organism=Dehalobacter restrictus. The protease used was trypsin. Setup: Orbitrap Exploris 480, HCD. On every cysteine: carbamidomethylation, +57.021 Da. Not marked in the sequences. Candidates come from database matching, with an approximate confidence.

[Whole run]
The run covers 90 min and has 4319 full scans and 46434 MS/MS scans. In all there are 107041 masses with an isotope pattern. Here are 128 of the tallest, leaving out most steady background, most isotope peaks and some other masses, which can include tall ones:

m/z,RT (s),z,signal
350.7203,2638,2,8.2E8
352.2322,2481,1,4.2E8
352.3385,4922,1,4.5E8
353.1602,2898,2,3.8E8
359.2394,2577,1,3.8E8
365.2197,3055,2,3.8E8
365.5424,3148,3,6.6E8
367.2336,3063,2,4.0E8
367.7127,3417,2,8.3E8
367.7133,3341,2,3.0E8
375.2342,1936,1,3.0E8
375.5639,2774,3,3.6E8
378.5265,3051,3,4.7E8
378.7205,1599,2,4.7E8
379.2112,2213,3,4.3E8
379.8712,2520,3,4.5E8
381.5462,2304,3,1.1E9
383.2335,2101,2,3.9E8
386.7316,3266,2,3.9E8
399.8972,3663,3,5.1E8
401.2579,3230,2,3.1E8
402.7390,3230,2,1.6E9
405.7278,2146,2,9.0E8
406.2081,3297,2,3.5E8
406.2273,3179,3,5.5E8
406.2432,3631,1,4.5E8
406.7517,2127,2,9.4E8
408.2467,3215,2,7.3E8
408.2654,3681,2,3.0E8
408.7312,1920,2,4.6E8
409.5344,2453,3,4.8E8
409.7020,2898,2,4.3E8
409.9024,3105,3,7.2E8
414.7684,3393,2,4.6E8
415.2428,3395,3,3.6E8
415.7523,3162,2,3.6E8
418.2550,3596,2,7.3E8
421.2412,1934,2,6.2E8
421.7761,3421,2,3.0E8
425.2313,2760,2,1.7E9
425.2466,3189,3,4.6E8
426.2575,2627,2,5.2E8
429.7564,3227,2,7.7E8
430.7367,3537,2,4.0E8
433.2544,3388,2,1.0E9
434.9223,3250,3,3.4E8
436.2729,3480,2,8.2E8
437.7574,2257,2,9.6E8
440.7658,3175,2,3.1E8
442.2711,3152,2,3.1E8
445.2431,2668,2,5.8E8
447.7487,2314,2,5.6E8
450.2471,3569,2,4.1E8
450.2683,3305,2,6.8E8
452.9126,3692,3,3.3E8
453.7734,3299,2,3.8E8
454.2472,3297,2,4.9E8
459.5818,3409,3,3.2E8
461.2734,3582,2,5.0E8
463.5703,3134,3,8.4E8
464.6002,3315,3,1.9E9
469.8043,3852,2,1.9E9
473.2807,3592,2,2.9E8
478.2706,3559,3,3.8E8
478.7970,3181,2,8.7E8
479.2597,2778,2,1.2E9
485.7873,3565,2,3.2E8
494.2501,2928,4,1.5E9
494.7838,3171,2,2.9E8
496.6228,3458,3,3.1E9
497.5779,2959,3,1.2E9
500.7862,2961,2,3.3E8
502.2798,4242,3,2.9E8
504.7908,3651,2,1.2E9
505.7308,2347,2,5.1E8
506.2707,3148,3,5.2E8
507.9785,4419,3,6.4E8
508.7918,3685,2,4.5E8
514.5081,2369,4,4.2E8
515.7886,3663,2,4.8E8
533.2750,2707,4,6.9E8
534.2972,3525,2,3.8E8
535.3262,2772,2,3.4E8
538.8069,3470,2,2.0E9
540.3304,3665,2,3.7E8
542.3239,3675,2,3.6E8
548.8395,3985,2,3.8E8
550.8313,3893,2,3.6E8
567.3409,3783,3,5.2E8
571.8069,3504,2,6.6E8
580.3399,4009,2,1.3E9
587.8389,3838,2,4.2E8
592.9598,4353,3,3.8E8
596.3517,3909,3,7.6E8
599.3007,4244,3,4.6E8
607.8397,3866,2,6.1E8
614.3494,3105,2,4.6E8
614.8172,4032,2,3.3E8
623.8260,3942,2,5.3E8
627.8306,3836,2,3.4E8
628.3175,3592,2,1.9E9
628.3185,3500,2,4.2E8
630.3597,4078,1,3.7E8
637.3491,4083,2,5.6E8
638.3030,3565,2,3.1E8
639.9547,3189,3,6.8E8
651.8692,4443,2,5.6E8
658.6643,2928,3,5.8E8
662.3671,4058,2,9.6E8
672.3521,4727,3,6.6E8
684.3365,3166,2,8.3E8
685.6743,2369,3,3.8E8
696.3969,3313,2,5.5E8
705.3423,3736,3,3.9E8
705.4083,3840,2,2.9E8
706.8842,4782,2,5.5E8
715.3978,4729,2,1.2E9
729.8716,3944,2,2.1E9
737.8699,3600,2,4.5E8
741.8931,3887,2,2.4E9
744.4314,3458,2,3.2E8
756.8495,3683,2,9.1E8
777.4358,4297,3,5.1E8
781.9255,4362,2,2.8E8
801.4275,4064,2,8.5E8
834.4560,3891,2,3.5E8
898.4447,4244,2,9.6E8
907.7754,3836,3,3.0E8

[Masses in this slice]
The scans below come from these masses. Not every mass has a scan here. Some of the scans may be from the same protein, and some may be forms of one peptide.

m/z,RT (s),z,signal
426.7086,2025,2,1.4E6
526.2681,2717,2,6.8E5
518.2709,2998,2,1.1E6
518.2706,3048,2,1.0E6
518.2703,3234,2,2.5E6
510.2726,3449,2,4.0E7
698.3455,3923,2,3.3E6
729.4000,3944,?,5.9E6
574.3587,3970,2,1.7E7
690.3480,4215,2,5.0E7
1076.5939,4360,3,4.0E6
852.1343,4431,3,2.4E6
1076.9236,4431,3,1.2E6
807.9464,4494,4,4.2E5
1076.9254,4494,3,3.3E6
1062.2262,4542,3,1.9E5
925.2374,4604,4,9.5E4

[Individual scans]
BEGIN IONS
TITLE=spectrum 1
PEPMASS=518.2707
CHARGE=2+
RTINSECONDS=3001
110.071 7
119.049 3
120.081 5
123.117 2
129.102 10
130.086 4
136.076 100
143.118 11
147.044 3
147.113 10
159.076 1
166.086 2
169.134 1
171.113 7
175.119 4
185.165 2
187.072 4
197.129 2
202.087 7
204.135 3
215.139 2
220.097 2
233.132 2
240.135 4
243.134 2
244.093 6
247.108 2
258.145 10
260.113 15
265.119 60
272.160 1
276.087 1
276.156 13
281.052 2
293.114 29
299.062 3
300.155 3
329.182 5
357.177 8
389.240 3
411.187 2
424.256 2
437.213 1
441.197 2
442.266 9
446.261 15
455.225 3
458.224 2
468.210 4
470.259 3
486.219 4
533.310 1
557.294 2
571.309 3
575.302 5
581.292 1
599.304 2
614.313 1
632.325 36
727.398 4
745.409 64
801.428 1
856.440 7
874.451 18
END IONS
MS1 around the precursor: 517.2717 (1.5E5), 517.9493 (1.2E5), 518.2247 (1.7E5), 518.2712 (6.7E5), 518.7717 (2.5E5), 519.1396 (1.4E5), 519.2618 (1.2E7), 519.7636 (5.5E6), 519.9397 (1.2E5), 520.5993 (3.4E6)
Leading candidate: GLANM[Oxidation]VMVGK - weak, 60%; else AELFVEAEK - very weak, 10%; else something unlisted - very weak, 30%
Source protein: 2-oxoacid:ferredoxin oxidoreductase subunit gamma (GQ588_09195, A0A857DKZ2), if the peptide is right
Fragment annotation under the best match: {"a2": 143.118, "y1-H2O": 129.102, "y1": 147.113, "b2": 171.113, "y1-NH3": 130.086, "y2": 204.135, "y8-CH4SO": 801.428, "y5": 533.310}
Another precursor seems to contribute: YELGEGIEK [z=2] - y2 276.156, b2 293.114, y3 389.240, y4 446.261, y5 575.302, y6 632.325, y7 745.409, y8 874.451

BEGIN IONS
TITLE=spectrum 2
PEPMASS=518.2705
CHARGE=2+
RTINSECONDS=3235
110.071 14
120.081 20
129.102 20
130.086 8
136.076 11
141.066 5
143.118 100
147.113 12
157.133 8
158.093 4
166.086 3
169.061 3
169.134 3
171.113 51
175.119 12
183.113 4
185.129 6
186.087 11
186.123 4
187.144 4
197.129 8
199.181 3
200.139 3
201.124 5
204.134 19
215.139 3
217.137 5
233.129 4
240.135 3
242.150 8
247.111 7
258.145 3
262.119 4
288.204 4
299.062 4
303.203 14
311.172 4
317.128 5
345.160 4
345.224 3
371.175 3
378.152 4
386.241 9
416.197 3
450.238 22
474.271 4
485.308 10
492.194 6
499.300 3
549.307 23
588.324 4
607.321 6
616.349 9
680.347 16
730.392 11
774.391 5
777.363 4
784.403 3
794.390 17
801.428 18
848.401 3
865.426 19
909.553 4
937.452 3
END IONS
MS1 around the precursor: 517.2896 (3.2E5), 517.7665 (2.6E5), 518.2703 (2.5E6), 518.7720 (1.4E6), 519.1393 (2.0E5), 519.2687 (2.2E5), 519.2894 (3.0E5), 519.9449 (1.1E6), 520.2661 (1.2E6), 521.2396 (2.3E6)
Leading candidate: GLANMVM[Oxidation]VGK - very strong, 99%
Source protein: 2-oxoacid:ferredoxin oxidoreductase subunit gamma (GQ588_09195, A0A857DKZ2)
Fragment annotation: {"a2": 143.118, "b2": 171.113, "y5": 549.307, "y4": 450.238, "y1-H2O": 129.102, "y2": 204.134, "y8": 865.426, "y8-CH4SO": 801.428, "y7": 794.390, "y6": 680.347, "y3": 303.203, "y1": 147.113, "y7-CH4SO": 730.392, "internal-AN": 186.087, "y5-CH4SO": 485.308, "y4-CH4SO": 386.241, "y6-CH4SO": 616.349, "y1-NH3": 130.086, "internal-LA-CO": 157.133, "b3": 242.150, "internal-VM[Oxidation]": 247.111, "internal-LA": 185.129, "internal-NMVM[Oxidation]": 492.194, "internal-ANM": 317.128, "internal-AN-CO": 158.093, "internal-MVM[Oxidation]": 378.152, "internal-NMV": 345.160, "y7-NH3": 777.363, "y2-H2O": 186.123, "y8-NH3": 848.401, "internal-ANMV": 416.197}

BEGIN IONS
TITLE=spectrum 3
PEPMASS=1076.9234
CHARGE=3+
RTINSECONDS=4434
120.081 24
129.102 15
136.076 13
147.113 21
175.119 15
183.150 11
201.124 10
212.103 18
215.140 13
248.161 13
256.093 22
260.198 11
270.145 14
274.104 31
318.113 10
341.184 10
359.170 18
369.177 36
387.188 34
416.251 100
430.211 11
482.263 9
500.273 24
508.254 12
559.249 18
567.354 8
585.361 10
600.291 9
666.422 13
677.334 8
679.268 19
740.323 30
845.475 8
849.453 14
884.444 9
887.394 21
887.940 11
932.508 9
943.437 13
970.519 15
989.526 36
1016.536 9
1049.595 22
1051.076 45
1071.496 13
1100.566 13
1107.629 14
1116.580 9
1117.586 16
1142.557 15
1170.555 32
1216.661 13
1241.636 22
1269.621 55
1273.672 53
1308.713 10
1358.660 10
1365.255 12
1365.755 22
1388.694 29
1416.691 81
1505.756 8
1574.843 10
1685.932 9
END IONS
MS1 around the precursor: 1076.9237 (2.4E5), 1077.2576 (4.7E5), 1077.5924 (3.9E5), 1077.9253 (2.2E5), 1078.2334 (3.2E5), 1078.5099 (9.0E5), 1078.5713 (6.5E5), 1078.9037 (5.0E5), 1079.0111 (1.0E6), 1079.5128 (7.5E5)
Leading candidate: N[Deamidated]GTIIIDSSLIPIQVQRPDVQTFYIPATK - strong, 90%
Source protein: 2-oxoacid:ferredoxin oxidoreductase subunit gamma (GQ588_09195, A0A857DKZ2)
Fragment annotation: {"y4": 416.251, "y18++": 1051.076, "b4-H2O": 369.177, "b4": 387.188, "b3": 274.104, "b5": 500.273, "imm F": 120.081, "b3-H2O": 256.093, "y24++ iso1": 1365.755, "y1": 147.113, "y1-H2O": 129.102, "y19++": 1107.629, "internal-PAT": 270.145, "imm Y": 136.076, "y2": 248.161, "y24++": 1365.255, "y23++": 1308.713, "b9-H2O": 884.444, "b5-H2O": 482.263}

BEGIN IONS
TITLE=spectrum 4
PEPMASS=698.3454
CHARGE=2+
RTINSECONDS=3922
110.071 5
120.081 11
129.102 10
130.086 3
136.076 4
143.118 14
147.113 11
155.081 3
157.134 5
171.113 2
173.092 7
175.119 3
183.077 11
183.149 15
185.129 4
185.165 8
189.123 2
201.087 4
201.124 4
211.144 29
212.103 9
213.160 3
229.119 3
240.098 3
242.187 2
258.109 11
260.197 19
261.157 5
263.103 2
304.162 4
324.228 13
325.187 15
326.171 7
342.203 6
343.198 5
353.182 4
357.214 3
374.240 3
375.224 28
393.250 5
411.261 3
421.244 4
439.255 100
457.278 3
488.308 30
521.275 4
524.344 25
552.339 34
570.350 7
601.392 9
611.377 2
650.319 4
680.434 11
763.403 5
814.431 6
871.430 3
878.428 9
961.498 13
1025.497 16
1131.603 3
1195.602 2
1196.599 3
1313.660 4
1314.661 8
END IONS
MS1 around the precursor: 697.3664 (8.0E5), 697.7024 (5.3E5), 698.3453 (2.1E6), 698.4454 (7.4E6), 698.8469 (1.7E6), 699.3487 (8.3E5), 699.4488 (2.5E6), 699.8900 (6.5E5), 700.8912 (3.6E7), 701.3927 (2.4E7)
Leading candidate: EAGIFDLEM[Oxidation]LNK - very strong, 99%
Source protein: 2-oxoacid:ferredoxin oxidoreductase subunit gamma (GQ588_09195, A0A857DKZ2)
Fragment annotation: {"y8": 1025.497, "y8-CH4SO": 961.498, "b2-H2O": 183.077, "b3": 258.109, "y1": 147.113, "imm F": 120.081, "y1-H2O": 129.102, "y7": 878.428, "a2": 173.092, "y7-CH4SO": 814.431, "y6": 763.403, "y2": 261.157, "b4-H2O": 353.182, "y5": 650.319, "y4": 521.275, "b2": 201.087, "y1-NH3": 130.086, "y3": 374.240, "y10-CH4SO": 1131.603, "b3-H2O": 240.098, "y4-CH4SO": 457.278, "y3-NH3": 357.214, "y10": 1195.602}

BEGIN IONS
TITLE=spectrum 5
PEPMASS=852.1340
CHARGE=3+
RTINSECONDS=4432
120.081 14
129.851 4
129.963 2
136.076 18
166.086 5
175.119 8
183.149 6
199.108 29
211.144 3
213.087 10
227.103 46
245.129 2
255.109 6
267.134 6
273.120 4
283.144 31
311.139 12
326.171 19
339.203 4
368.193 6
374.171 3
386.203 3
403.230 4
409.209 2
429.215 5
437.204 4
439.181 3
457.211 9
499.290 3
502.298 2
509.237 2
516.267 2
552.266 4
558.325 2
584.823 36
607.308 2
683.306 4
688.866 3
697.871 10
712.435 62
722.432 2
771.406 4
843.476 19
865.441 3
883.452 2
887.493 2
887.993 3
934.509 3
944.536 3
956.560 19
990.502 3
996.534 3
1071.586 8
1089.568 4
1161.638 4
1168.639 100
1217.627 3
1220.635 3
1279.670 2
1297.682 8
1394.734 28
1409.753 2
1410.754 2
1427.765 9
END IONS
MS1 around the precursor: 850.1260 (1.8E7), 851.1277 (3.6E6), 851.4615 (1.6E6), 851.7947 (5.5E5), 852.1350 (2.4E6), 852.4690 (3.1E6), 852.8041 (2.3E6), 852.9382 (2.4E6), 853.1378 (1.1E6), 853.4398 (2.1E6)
Leading candidate: NGTIIIDSSLIPIQVQRPDVQTF - strong, 90%
Source protein: 2-oxoacid:ferredoxin oxidoreductase subunit gamma (GQ588_09195, A0A857DKZ2)
Fragment annotation: {"imm F": 120.081, "y12": 1427.765, "b3-H2O": 255.109, "y2": 267.134, "b4-H2O": 368.193, "y1": 166.086, "y9": 1089.568, "b3": 273.120, "y10": 1217.627, "b4": 386.203, "b5": 499.290, "b10-H2O": 996.534, "y8": 990.502, "y12-H2O iso1": 1410.754, "b9-H2O": 883.452, "y12-H2O": 1409.753}

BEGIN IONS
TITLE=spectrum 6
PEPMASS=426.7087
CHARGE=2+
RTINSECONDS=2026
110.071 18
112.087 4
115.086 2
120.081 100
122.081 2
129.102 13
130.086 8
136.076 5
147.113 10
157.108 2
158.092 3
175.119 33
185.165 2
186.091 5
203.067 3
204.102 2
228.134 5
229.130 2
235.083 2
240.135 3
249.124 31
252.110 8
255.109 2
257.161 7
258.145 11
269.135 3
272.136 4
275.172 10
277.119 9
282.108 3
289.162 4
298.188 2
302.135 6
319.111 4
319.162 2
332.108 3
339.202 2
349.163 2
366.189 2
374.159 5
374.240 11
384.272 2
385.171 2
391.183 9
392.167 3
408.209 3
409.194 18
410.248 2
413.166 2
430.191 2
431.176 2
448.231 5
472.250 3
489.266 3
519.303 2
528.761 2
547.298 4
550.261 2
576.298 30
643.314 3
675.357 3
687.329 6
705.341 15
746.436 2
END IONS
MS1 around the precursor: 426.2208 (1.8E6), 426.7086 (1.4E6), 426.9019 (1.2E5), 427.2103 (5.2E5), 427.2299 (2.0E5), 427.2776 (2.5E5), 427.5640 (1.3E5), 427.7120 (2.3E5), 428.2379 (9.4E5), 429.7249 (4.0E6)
Leading candidate: FESDVQK - very strong, 99%
Source protein: 2-oxoacid:ferredoxin oxidoreductase subunit gamma (GQ588_09195, A0A857DKZ2)
Fragment annotation: {"imm F": 120.081, "a2": 249.124, "y5": 576.298, "y6": 705.341, "y1-H2O": 129.102, "y2-NH3": 258.145, "y3": 374.240, "y1": 147.113, "y2": 275.172, "b2": 277.119, "y1-NH3": 130.086, "y2-H2O": 257.161, "internal-SDV": 302.135, "y6-H2O": 687.329, "internal-VQ": 228.134, "internal-SD": 203.067, "y4": 489.266, "internal-ESD": 332.108, "internal-ESDV": 431.176, "internal-SDVQ": 430.191}

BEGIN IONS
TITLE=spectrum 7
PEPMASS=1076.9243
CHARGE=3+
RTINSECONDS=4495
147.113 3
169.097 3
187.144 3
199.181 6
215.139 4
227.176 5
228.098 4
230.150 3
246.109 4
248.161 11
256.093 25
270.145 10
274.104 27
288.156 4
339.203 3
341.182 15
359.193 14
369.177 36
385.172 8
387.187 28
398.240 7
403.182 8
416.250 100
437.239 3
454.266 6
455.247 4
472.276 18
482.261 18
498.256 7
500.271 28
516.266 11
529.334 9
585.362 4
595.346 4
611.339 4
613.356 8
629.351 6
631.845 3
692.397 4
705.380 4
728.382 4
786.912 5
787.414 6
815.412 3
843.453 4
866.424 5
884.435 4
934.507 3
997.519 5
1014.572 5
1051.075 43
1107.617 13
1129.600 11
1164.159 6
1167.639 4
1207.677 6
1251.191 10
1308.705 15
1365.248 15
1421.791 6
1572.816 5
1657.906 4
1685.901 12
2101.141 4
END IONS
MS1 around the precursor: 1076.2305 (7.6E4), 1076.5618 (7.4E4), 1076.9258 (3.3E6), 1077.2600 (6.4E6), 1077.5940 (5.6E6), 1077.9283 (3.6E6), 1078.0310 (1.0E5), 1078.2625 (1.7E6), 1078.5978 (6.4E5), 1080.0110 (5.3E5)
The same precursor as scan 3. The peaks in common include scan 3's b5, y1, y2, y4, y18++, y19++, y23++ and y24++.
Leading candidate: N[Deamidated]GTIIIDSSLIPIQVQRPDVQTFYIPATK - very strong, 99%
Source protein: 2-oxoacid:ferredoxin oxidoreductase subunit gamma (GQ588_09195, A0A857DKZ2)
Fragment annotation: {"y4": 416.250, "y18++": 1051.075, "b4-H2O": 369.177, "b4": 387.187, "b5": 500.271, "b3": 274.104, "b3-H2O": 256.093, "b5-H2O": 482.261, "a5": 472.276, "y24++": 1365.248, "y23++": 1308.705, "a4": 359.193, "y19++": 1107.617, "y2": 248.161, "y22++": 1251.191, "internal-PAT": 270.145, "y5": 529.334, "b6": 613.356, "internal-IDSS": 403.182, "y4-H2O": 398.240, "y25++": 1421.791, "y21++": 1207.677, "a8": 787.414, "y20++": 1164.159, "internal-II-CO": 199.181, "b10-H2O": 997.519, "internal-II": 227.176, "b9-H2O": 884.435, "y6": 692.397, "y18": 2101.141, "internal-SSL": 288.156, "internal-TI": 215.139, "a6": 585.362, "b7": 728.382, "a3": 246.109, "b6-H2O": 595.346, "y10": 1167.639, "internal-PIQ": 339.203, "internal-PA": 169.097, "internal-TI-CO": 187.144, "y2-H2O": 230.150, "y1": 147.113, "b8": 815.412}

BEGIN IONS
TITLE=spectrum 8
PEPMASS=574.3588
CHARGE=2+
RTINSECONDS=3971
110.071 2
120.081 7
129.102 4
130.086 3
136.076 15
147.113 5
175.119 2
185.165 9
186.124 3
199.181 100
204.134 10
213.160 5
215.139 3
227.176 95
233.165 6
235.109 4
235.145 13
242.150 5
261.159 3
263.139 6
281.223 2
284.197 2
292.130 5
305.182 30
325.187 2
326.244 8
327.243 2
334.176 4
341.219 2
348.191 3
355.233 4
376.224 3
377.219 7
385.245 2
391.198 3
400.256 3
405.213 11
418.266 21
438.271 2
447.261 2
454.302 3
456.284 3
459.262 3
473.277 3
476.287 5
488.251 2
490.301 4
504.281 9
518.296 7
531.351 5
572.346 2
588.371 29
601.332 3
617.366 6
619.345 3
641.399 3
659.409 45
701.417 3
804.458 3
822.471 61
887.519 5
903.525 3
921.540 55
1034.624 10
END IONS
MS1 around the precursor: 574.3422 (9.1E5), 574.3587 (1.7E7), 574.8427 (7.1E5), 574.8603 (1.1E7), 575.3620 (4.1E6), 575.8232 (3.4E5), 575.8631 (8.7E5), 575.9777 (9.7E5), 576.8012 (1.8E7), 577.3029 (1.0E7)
Leading candidate: ILVYAGLLTGK - very strong, 99%
Source protein: 2-oxoacid:ferredoxin oxidoreductase subunit gamma (GQ588_09195, A0A857DKZ2)
Fragment annotation: {"a2": 199.181, "b2": 227.176, "y8": 822.471, "y9": 921.540, "y7": 659.409, "y3": 305.182, "y6": 588.371, "y4": 418.266, "imm Y": 136.076, "internal-VY-CO": 235.145, "internal-YAGL": 405.213, "y2": 204.134, "y10": 1034.624, "internal-LV-CO": 185.165, "b3": 326.244, "internal-VY": 263.139, "b6": 617.366, "internal-LV": 213.160, "y1": 147.113, "y5": 531.351, "internal-AGL": 242.150, "internal-YAG": 292.130, "y1-H2O": 129.102, "internal-AGLL": 355.233, "internal-YA": 235.109, "internal-VYA": 334.176, "y8-H2O": 804.458, "y9-H2O": 903.525, "y1-NH3": 130.086, "internal-VYAG": 391.198, "internal-LVY": 376.224, "y4-H2O": 400.256, "internal-LT": 215.139, "y2-H2O": 186.124, "y7-H2O": 641.399, "internal-GLL": 284.197, "internal-LVYA": 447.261, "internal-GLLT": 385.245}

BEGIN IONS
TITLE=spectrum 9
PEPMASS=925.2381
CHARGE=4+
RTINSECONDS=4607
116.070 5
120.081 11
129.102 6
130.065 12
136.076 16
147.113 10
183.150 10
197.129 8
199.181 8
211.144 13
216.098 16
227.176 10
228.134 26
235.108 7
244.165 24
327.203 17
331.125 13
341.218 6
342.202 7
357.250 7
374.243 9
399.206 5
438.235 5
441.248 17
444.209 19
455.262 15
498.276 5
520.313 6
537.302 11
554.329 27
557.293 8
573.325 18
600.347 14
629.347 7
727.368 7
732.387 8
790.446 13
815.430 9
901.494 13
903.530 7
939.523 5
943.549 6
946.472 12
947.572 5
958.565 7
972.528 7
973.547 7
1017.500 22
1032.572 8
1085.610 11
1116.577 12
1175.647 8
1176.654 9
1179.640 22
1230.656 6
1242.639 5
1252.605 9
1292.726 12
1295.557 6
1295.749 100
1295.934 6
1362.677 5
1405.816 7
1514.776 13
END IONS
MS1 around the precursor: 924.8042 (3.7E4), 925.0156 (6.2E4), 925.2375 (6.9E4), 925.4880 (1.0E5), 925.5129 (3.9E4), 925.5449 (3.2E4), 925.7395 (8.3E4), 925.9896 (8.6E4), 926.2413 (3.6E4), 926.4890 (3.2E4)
Leading candidate: GGTANINVIVSDTPIGSPIITYPGMLVAMNQPSLEK - strong, 90%
Source protein: 2-oxoacid:ferredoxin oxidoreductase subunit gamma (GQ588_09195, A0A857DKZ2)
Fragment annotation: {"y9": 1017.500, "y5": 573.325, "b3": 216.098, "imm Y": 136.076, "y14": 1514.776, "y8": 946.472, "y10": 1116.577, "y1": 147.113, "y7": 815.430, "b8": 727.368, "y1-H2O": 129.102, "y7-H2O++": 399.206, "b10": 939.523, "b13": 1242.639}

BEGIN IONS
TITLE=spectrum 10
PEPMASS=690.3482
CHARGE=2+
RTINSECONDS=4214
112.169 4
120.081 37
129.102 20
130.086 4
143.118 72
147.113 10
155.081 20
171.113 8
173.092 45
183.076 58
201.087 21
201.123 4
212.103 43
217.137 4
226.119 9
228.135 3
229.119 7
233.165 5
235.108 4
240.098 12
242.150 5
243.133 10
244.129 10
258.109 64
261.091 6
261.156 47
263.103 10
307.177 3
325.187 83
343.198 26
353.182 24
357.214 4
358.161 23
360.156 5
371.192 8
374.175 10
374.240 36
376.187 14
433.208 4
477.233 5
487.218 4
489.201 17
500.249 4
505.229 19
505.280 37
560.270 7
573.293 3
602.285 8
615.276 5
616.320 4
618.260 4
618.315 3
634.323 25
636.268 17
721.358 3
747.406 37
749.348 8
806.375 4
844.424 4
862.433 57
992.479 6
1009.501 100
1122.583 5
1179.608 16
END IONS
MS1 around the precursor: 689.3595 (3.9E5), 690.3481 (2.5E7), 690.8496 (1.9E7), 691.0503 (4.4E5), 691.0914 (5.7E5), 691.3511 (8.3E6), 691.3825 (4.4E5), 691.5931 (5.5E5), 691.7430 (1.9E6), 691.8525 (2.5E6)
Relative to scan 4, this peptide measures about 15.99 Da lighter. Shared peaks include scan 4's b2, b3, y1, y2 and y3. Shifted by that mass: that scan's y4 to 505.280, y5 to 634.323, y6 to 747.406, y7 to 862.433, y8 to 1009.501.
Leading candidate: EAGIFDLEMLNK - very strong, 99%
Source protein: 2-oxoacid:ferredoxin oxidoreductase subunit gamma (GQ588_09195, A0A857DKZ2)
Fragment annotation: {"y8": 1009.501, "internal-GI-CO": 143.118, "b3": 258.109, "b2-H2O": 183.076, "y7": 862.433, "y2": 261.156, "a2": 173.092, "imm F": 120.081, "y6": 747.406, "y4": 505.280, "y3": 374.240, "a4": 343.198, "y5": 634.323, "b4-H2O": 353.182, "internal-DLE": 358.161, "b2": 201.087, "y1-H2O": 129.102, "internal-FDLE": 505.229, "internal-DLEM": 489.201, "y10": 1179.608, "internal-IFD": 376.187, "b3-H2O": 240.098, "y1": 147.113, "internal-FD": 263.103, "internal-LE": 243.133, "y2-NH3": 244.129, "internal-LEM": 374.175, "internal-GI": 171.113, "b4": 371.192, "internal-DL": 229.119, "internal-EM": 261.091, "y8-NH3": 992.479, "y9": 1122.583, "internal-AGI": 242.150, "b6-H2O": 615.276, "internal-FD-CO": 235.108, "y1-NH3": 130.086, "internal-GIFD": 433.208, "y3-NH3": 357.214, "b5-H2O": 500.249, "y7-H2O": 844.424, "internal-DL-CO": 201.123, "internal-LN": 228.135}

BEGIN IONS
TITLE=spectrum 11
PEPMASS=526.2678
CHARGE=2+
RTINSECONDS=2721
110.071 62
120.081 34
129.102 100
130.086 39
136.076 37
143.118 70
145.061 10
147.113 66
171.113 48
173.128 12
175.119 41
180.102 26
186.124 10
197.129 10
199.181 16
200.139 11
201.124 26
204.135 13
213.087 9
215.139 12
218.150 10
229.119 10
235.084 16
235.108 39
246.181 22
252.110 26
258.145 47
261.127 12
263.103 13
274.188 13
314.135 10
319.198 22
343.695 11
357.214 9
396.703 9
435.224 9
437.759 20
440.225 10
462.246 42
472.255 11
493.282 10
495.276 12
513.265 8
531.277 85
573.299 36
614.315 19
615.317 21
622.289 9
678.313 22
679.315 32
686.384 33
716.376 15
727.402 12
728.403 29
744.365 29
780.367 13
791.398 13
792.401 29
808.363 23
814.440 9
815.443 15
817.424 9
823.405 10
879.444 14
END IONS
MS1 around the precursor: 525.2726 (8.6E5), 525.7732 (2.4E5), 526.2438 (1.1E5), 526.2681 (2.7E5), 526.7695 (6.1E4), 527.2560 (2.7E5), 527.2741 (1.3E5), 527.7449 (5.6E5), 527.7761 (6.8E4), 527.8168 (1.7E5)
Compared with scan 2, this peptide measures about 15.99 Da heavier. Recurring here: scan 2's b2, y1 and y2.
Leading candidate: GLANM[Oxidation]VM[Oxidation]VGK - strong, 90%
Source protein: 2-oxoacid:ferredoxin oxidoreductase subunit gamma (GQ588_09195, A0A857DKZ2)
Fragment annotation: {"y1-H2O": 129.102, "a2": 143.118, "y1": 147.113, "b2": 171.113, "y1-NH3": 130.086, "y6-NH3": 679.315, "y2": 204.135, "y2-H2O": 186.124, "y8-CH4SO": 817.424}
Another precursor seems to contribute: SGIIM[Oxidation]PDTAK [z=2] - b2 145.061, y2 218.150, b3 258.145, y3 319.198, y5 531.277, b6 615.317, y6 678.313, y7 791.398

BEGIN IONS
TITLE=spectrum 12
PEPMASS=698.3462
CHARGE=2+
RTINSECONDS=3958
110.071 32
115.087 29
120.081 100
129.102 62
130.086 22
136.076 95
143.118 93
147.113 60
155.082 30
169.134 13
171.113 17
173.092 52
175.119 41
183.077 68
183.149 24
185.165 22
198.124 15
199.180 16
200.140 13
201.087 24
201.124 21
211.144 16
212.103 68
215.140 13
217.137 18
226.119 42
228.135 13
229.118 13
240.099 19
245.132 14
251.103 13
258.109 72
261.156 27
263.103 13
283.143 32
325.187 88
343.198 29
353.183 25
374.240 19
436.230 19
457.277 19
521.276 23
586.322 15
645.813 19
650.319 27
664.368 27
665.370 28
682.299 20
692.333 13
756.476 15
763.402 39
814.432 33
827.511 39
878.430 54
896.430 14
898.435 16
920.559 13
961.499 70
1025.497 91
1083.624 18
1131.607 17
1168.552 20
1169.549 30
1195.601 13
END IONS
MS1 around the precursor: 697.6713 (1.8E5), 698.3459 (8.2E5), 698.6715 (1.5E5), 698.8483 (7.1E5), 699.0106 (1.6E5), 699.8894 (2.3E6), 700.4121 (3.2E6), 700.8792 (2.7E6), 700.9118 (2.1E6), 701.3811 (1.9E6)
The same precursor as scan 4. Recurring here: scan 4's y2, y3, y4, y5, y6, y7, y8 and y10.
Leading candidate: EAGIFDLEM[Oxidation]LNK - very strong, 99%
Source protein: 2-oxoacid:ferredoxin oxidoreductase subunit gamma (GQ588_09195, A0A857DKZ2)
Fragment annotation: {"imm F": 120.081, "y8": 1025.497, "b3": 258.109, "y8-CH4SO": 961.499, "b2-H2O": 183.077, "y1-H2O": 129.102, "y1": 147.113, "y7": 878.430, "a2": 173.092, "y6": 763.402, "y7-CH4SO": 814.432, "y5": 650.319, "y2": 261.156, "b4-H2O": 353.183, "b2": 201.087, "y4": 521.276, "y1-NH3": 130.086, "y4-CH4SO": 457.277, "y3": 374.240, "b3-H2O": 240.099, "y10-CH4SO": 1131.607, "y5-CH4SO": 586.322, "y10": 1195.601}

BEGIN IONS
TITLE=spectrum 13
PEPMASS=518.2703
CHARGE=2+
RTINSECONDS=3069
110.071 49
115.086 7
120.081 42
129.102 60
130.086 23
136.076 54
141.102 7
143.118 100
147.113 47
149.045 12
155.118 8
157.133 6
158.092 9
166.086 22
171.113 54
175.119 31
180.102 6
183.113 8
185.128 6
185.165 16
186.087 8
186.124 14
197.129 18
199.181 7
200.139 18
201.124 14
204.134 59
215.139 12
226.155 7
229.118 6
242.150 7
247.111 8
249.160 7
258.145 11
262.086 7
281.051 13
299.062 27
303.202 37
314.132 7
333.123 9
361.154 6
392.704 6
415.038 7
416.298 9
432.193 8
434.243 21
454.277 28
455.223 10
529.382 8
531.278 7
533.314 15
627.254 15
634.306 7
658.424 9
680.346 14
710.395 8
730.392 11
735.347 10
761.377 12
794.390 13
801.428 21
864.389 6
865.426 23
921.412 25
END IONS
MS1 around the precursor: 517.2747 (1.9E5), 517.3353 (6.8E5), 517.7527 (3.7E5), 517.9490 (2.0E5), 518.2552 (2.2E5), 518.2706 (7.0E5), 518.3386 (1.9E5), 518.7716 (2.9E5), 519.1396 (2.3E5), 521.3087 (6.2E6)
The same precursor as scan 2, but 3 min earlier. A modification may sit on another residue here, which would move the fragments between the two sites. Shared peaks include that scan's b2, b3, y1, y2, y3, y6, y7 and y8.
Leading candidate: GLANM[Oxidation]VMVGK - very strong, 99%
Source protein: 2-oxoacid:ferredoxin oxidoreductase subunit gamma (GQ588_09195, A0A857DKZ2)
Fragment annotation: {"a2": 143.118, "y1-H2O": 129.102, "y2": 204.134, "b2": 171.113, "y1": 147.113, "y3": 303.202, "y1-NH3": 130.086, "y8": 865.426, "y8-CH4SO": 801.428, "y4": 434.243, "y5": 533.314, "y6": 680.346, "y2-H2O": 186.124, "y7": 794.390, "y7-CH4SO": 730.392, "internal-ANM[Oxidation]": 333.123, "internal-ANM[Oxidation]V": 432.193, "b3": 242.150, "internal-NM[Oxidation]V": 361.154}

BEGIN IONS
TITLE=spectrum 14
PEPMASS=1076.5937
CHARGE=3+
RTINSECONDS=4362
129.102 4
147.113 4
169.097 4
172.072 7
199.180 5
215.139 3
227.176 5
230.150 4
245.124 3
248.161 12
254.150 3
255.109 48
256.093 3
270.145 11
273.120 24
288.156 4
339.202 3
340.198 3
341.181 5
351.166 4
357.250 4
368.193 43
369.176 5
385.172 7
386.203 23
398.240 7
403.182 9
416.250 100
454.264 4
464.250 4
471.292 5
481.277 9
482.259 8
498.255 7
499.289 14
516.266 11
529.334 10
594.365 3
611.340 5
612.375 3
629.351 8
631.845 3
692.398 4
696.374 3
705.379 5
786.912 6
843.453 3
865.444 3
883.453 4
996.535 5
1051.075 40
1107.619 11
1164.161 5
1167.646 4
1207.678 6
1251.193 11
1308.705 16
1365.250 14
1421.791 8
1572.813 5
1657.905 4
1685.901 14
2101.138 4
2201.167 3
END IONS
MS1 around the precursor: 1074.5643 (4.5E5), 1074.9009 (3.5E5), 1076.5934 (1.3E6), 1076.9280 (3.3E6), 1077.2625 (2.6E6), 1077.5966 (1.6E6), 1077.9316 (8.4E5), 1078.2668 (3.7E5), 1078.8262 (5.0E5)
Against scan 3, the neutral mass is about 0.99 Da lighter. Recurring here: that scan's y1, y2, y4, y18++, y19++, y23++ and y24++. Shifted by that mass: scan 3's b3 to 273.120, b4 to 386.203, b5 to 499.289.
Leading candidate: NGTIIIDSSLIPIQVQRPDVQTFYIPATK - very strong, 99%
Source protein: 2-oxoacid:ferredoxin oxidoreductase subunit gamma (GQ588_09195, A0A857DKZ2)
Fragment annotation: {"y4": 416.250, "b3-H2O": 255.109, "b4-H2O": 368.193, "y18++": 1051.075, "b3": 273.120, "b4": 386.203, "y23++": 1308.705, "b5": 499.289, "y24++": 1365.250, "y2": 248.161, "y22++": 1251.193, "y19++": 1107.619, "internal-PAT": 270.145, "y5": 529.334, "b5-H2O": 481.277, "internal-IDSS": 403.182, "b5-NH3": 482.259, "y25++": 1421.791, "y4-H2O": 398.240, "b2": 172.072, "y21++": 1207.678, "a5": 471.292, "internal-II-CO": 199.180, "internal-II": 227.176, "b4-NH3": 369.176, "y20++": 1164.161, "b10-H2O": 996.535, "y1-H2O": 129.102, "y18": 2101.138, "internal-SSL": 288.156, "y6": 692.398, "b9-H2O": 883.453, "internal-PA": 169.097, "y10": 1167.646, "y1": 147.113, "y2-H2O": 230.150, "b6-H2O": 594.365, "b6": 612.375, "a3": 245.124, "internal-PIQ": 339.202, "b3-NH3": 256.093, "internal-TI": 215.139}

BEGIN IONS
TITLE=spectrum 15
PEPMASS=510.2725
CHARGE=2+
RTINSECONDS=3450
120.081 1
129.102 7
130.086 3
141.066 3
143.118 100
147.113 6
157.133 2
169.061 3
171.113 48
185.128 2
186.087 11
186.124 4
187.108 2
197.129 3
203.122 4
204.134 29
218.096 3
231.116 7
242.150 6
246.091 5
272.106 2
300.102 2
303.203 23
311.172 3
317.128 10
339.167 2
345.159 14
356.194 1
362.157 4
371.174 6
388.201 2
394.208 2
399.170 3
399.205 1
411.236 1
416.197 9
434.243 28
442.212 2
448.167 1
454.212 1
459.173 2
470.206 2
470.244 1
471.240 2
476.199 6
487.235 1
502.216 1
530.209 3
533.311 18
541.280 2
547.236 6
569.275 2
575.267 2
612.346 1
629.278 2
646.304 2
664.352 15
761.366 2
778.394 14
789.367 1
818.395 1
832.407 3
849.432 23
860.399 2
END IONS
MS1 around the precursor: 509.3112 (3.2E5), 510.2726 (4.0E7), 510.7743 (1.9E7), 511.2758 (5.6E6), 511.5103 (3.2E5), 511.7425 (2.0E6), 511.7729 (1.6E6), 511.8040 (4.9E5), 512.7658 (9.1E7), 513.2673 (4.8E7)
Compared with scan 13, the neutral mass is about 16.00 Da lighter. Recurring here: that scan's b2, b3, y1, y2, y3, y4 and y5. Moved by the same mass: that scan's y6 to 664.352, y7 to 778.394, y8 to 849.432.
Leading candidate: GLANMVMVGK - very strong, 99%
Source protein: 2-oxoacid:ferredoxin oxidoreductase subunit gamma (GQ588_09195, A0A857DKZ2)
Fragment annotation: {"a2": 143.118, "b2": 171.113, "y2": 204.134, "y4": 434.243, "y8": 849.432, "y3": 303.203, "y5": 533.311, "y6": 664.352, "internal-NMV": 345.159, "y7": 778.394, "internal-AN": 186.087, "internal-ANM": 317.128, "internal-ANMV": 416.197, "internal-MV": 231.116, "y1-H2O": 129.102, "b3": 242.150, "y1": 147.113, "internal-NMVM": 476.199, "internal-NM": 246.091, "y2-H2O": 186.124, "internal-MVM": 362.157, "internal-MV-CO": 203.122, "y8-NH3": 832.407, "y1-NH3": 130.086, "internal-NM-CO": 218.096, "b4-NH3": 339.167, "y7-NH3": 761.366, "b6-NH3": 569.275, "internal-LA-CO": 157.133, "b5-NH3": 470.206, "y2-NH3": 187.108, "internal-LA": 185.128, "b4": 356.194, "b5": 487.235}

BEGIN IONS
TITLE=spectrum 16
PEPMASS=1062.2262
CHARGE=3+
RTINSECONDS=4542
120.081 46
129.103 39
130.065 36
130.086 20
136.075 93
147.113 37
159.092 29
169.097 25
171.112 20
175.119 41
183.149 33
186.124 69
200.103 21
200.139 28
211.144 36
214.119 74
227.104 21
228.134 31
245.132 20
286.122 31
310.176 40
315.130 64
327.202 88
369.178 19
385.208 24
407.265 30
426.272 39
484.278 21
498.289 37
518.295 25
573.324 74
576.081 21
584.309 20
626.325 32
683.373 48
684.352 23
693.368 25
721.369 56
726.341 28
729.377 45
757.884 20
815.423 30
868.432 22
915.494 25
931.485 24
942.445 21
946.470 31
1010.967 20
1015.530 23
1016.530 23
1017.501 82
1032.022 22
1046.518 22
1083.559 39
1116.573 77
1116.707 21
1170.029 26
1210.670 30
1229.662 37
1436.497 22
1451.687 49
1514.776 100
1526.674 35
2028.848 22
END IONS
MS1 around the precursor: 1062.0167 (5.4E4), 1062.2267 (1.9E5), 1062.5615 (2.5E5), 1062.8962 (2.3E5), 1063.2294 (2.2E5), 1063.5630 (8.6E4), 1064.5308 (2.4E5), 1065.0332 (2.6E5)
Against scan 9, the neutral mass is about 513.27 Da lighter. The peaks in common include scan 9's y1, y5, y7, y8, y9, y10 and y14. Shifted by that mass: that scan's b13 to 729.377 (b7 here).
Leading candidate: NVIVSDTPIGSPIITYPGMLVAMNQPSLEK - strong, 90%
Source protein: 2-oxoacid:ferredoxin oxidoreductase subunit gamma (GQ588_09195, A0A857DKZ2)
Fragment annotation: {"y14": 1514.776, "imm Y": 136.075, "b3": 327.202, "y9": 1017.501, "y10": 1116.573, "b2": 214.119, "y5": 573.324, "a2": 186.124, "y6-H2O": 683.373, "b7": 729.377, "b3-NH3": 310.176, "y1-H2O": 129.103, "b4": 426.272, "b11": 1083.559, "y1": 147.113, "y11": 1229.662, "internal-PI": 211.144, "internal-PI-CO": 183.149, "internal-PGM": 286.122, "y8": 946.470, "y7": 815.423, "y6-NH3": 684.352, "internal-ML": 245.132, "y14++": 757.884, "y1-NH3": 130.086, "internal-IG": 171.112}

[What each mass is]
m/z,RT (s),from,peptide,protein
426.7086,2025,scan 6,FESDVQK,2-oxoacid:ferredoxin oxidoreductase subunit gamma (A0A857DKZ2)
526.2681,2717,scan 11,GLANM[Oxidation]VM[Oxidation]VGK,2-oxoacid:ferredoxin oxidoreductase subunit gamma (A0A857DKZ2)
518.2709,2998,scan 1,GLANM[Oxidation]VMVGK (uncertain),"2-oxoacid:ferredoxin oxidoreductase subunit gamma (A0A857DKZ2), if the peptide is right"
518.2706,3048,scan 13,GLANM[Oxidation]VMVGK,2-oxoacid:ferredoxin oxidoreductase subunit gamma (A0A857DKZ2)
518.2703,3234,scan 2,GLANMVM[Oxidation]VGK,2-oxoacid:ferredoxin oxidoreductase subunit gamma (A0A857DKZ2)
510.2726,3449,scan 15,GLANMVMVGK,2-oxoacid:ferredoxin oxidoreductase subunit gamma (A0A857DKZ2)
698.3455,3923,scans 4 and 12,EAGIFDLEM[Oxidation]LNK,2-oxoacid:ferredoxin oxidoreductase subunit gamma (A0A857DKZ2)
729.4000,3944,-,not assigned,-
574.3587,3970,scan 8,ILVYAGLLTGK,2-oxoacid:ferredoxin oxidoreductase subunit gamma (A0A857DKZ2)
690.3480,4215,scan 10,EAGIFDLEMLNK,2-oxoacid:ferredoxin oxidoreductase subunit gamma (A0A857DKZ2)
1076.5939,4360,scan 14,NGTIIIDSSLIPIQVQRPDVQTFYIPATK,2-oxoacid:ferredoxin oxidoreductase subunit gamma (A0A857DKZ2)
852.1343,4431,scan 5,NGTIIIDSSLIPIQVQRPDVQTF,2-oxoacid:ferredoxin oxidoreductase subunit gamma (A0A857DKZ2)
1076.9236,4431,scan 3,N[Deamidated]GTIIIDSSLIPIQVQRPDVQTFYIPATK,2-oxoacid:ferredoxin oxidoreductase subunit gamma (A0A857DKZ2)
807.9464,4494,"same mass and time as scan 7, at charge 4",N[Deamidated]GTIIIDSSLIPIQVQRPDVQTFYIPATK,2-oxoacid:ferredoxin oxidoreductase subunit gamma (A0A857DKZ2)
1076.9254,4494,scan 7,N[Deamidated]GTIIIDSSLIPIQVQRPDVQTFYIPATK,2-oxoacid:ferredoxin oxidoreductase subunit gamma (A0A857DKZ2)
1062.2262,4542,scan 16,NVIVSDTPIGSPIITYPGMLVAMNQPSLEK,2-oxoacid:ferredoxin oxidoreductase subunit gamma (A0A857DKZ2)
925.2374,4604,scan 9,GGTANINVIVSDTPIGSPIITYPGMLVAMNQPSLEK,2-oxoacid:ferredoxin oxidoreductase subunit gamma (A0A857DKZ2)

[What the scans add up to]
- Scans 2, 3, 4, 5, 6, 7, 8, 9, 10, 11, 12, 13, 14, 15 and 16: 8 peptides of 2-oxoacid:ferredoxin oxidoreductase subunit gamma (GQ588_09195, A0A857DKZ2). These scans cover residues 23-33, 47-118, 127-136 and 140-151 of its 179 residues. Scan 1 may belong here too.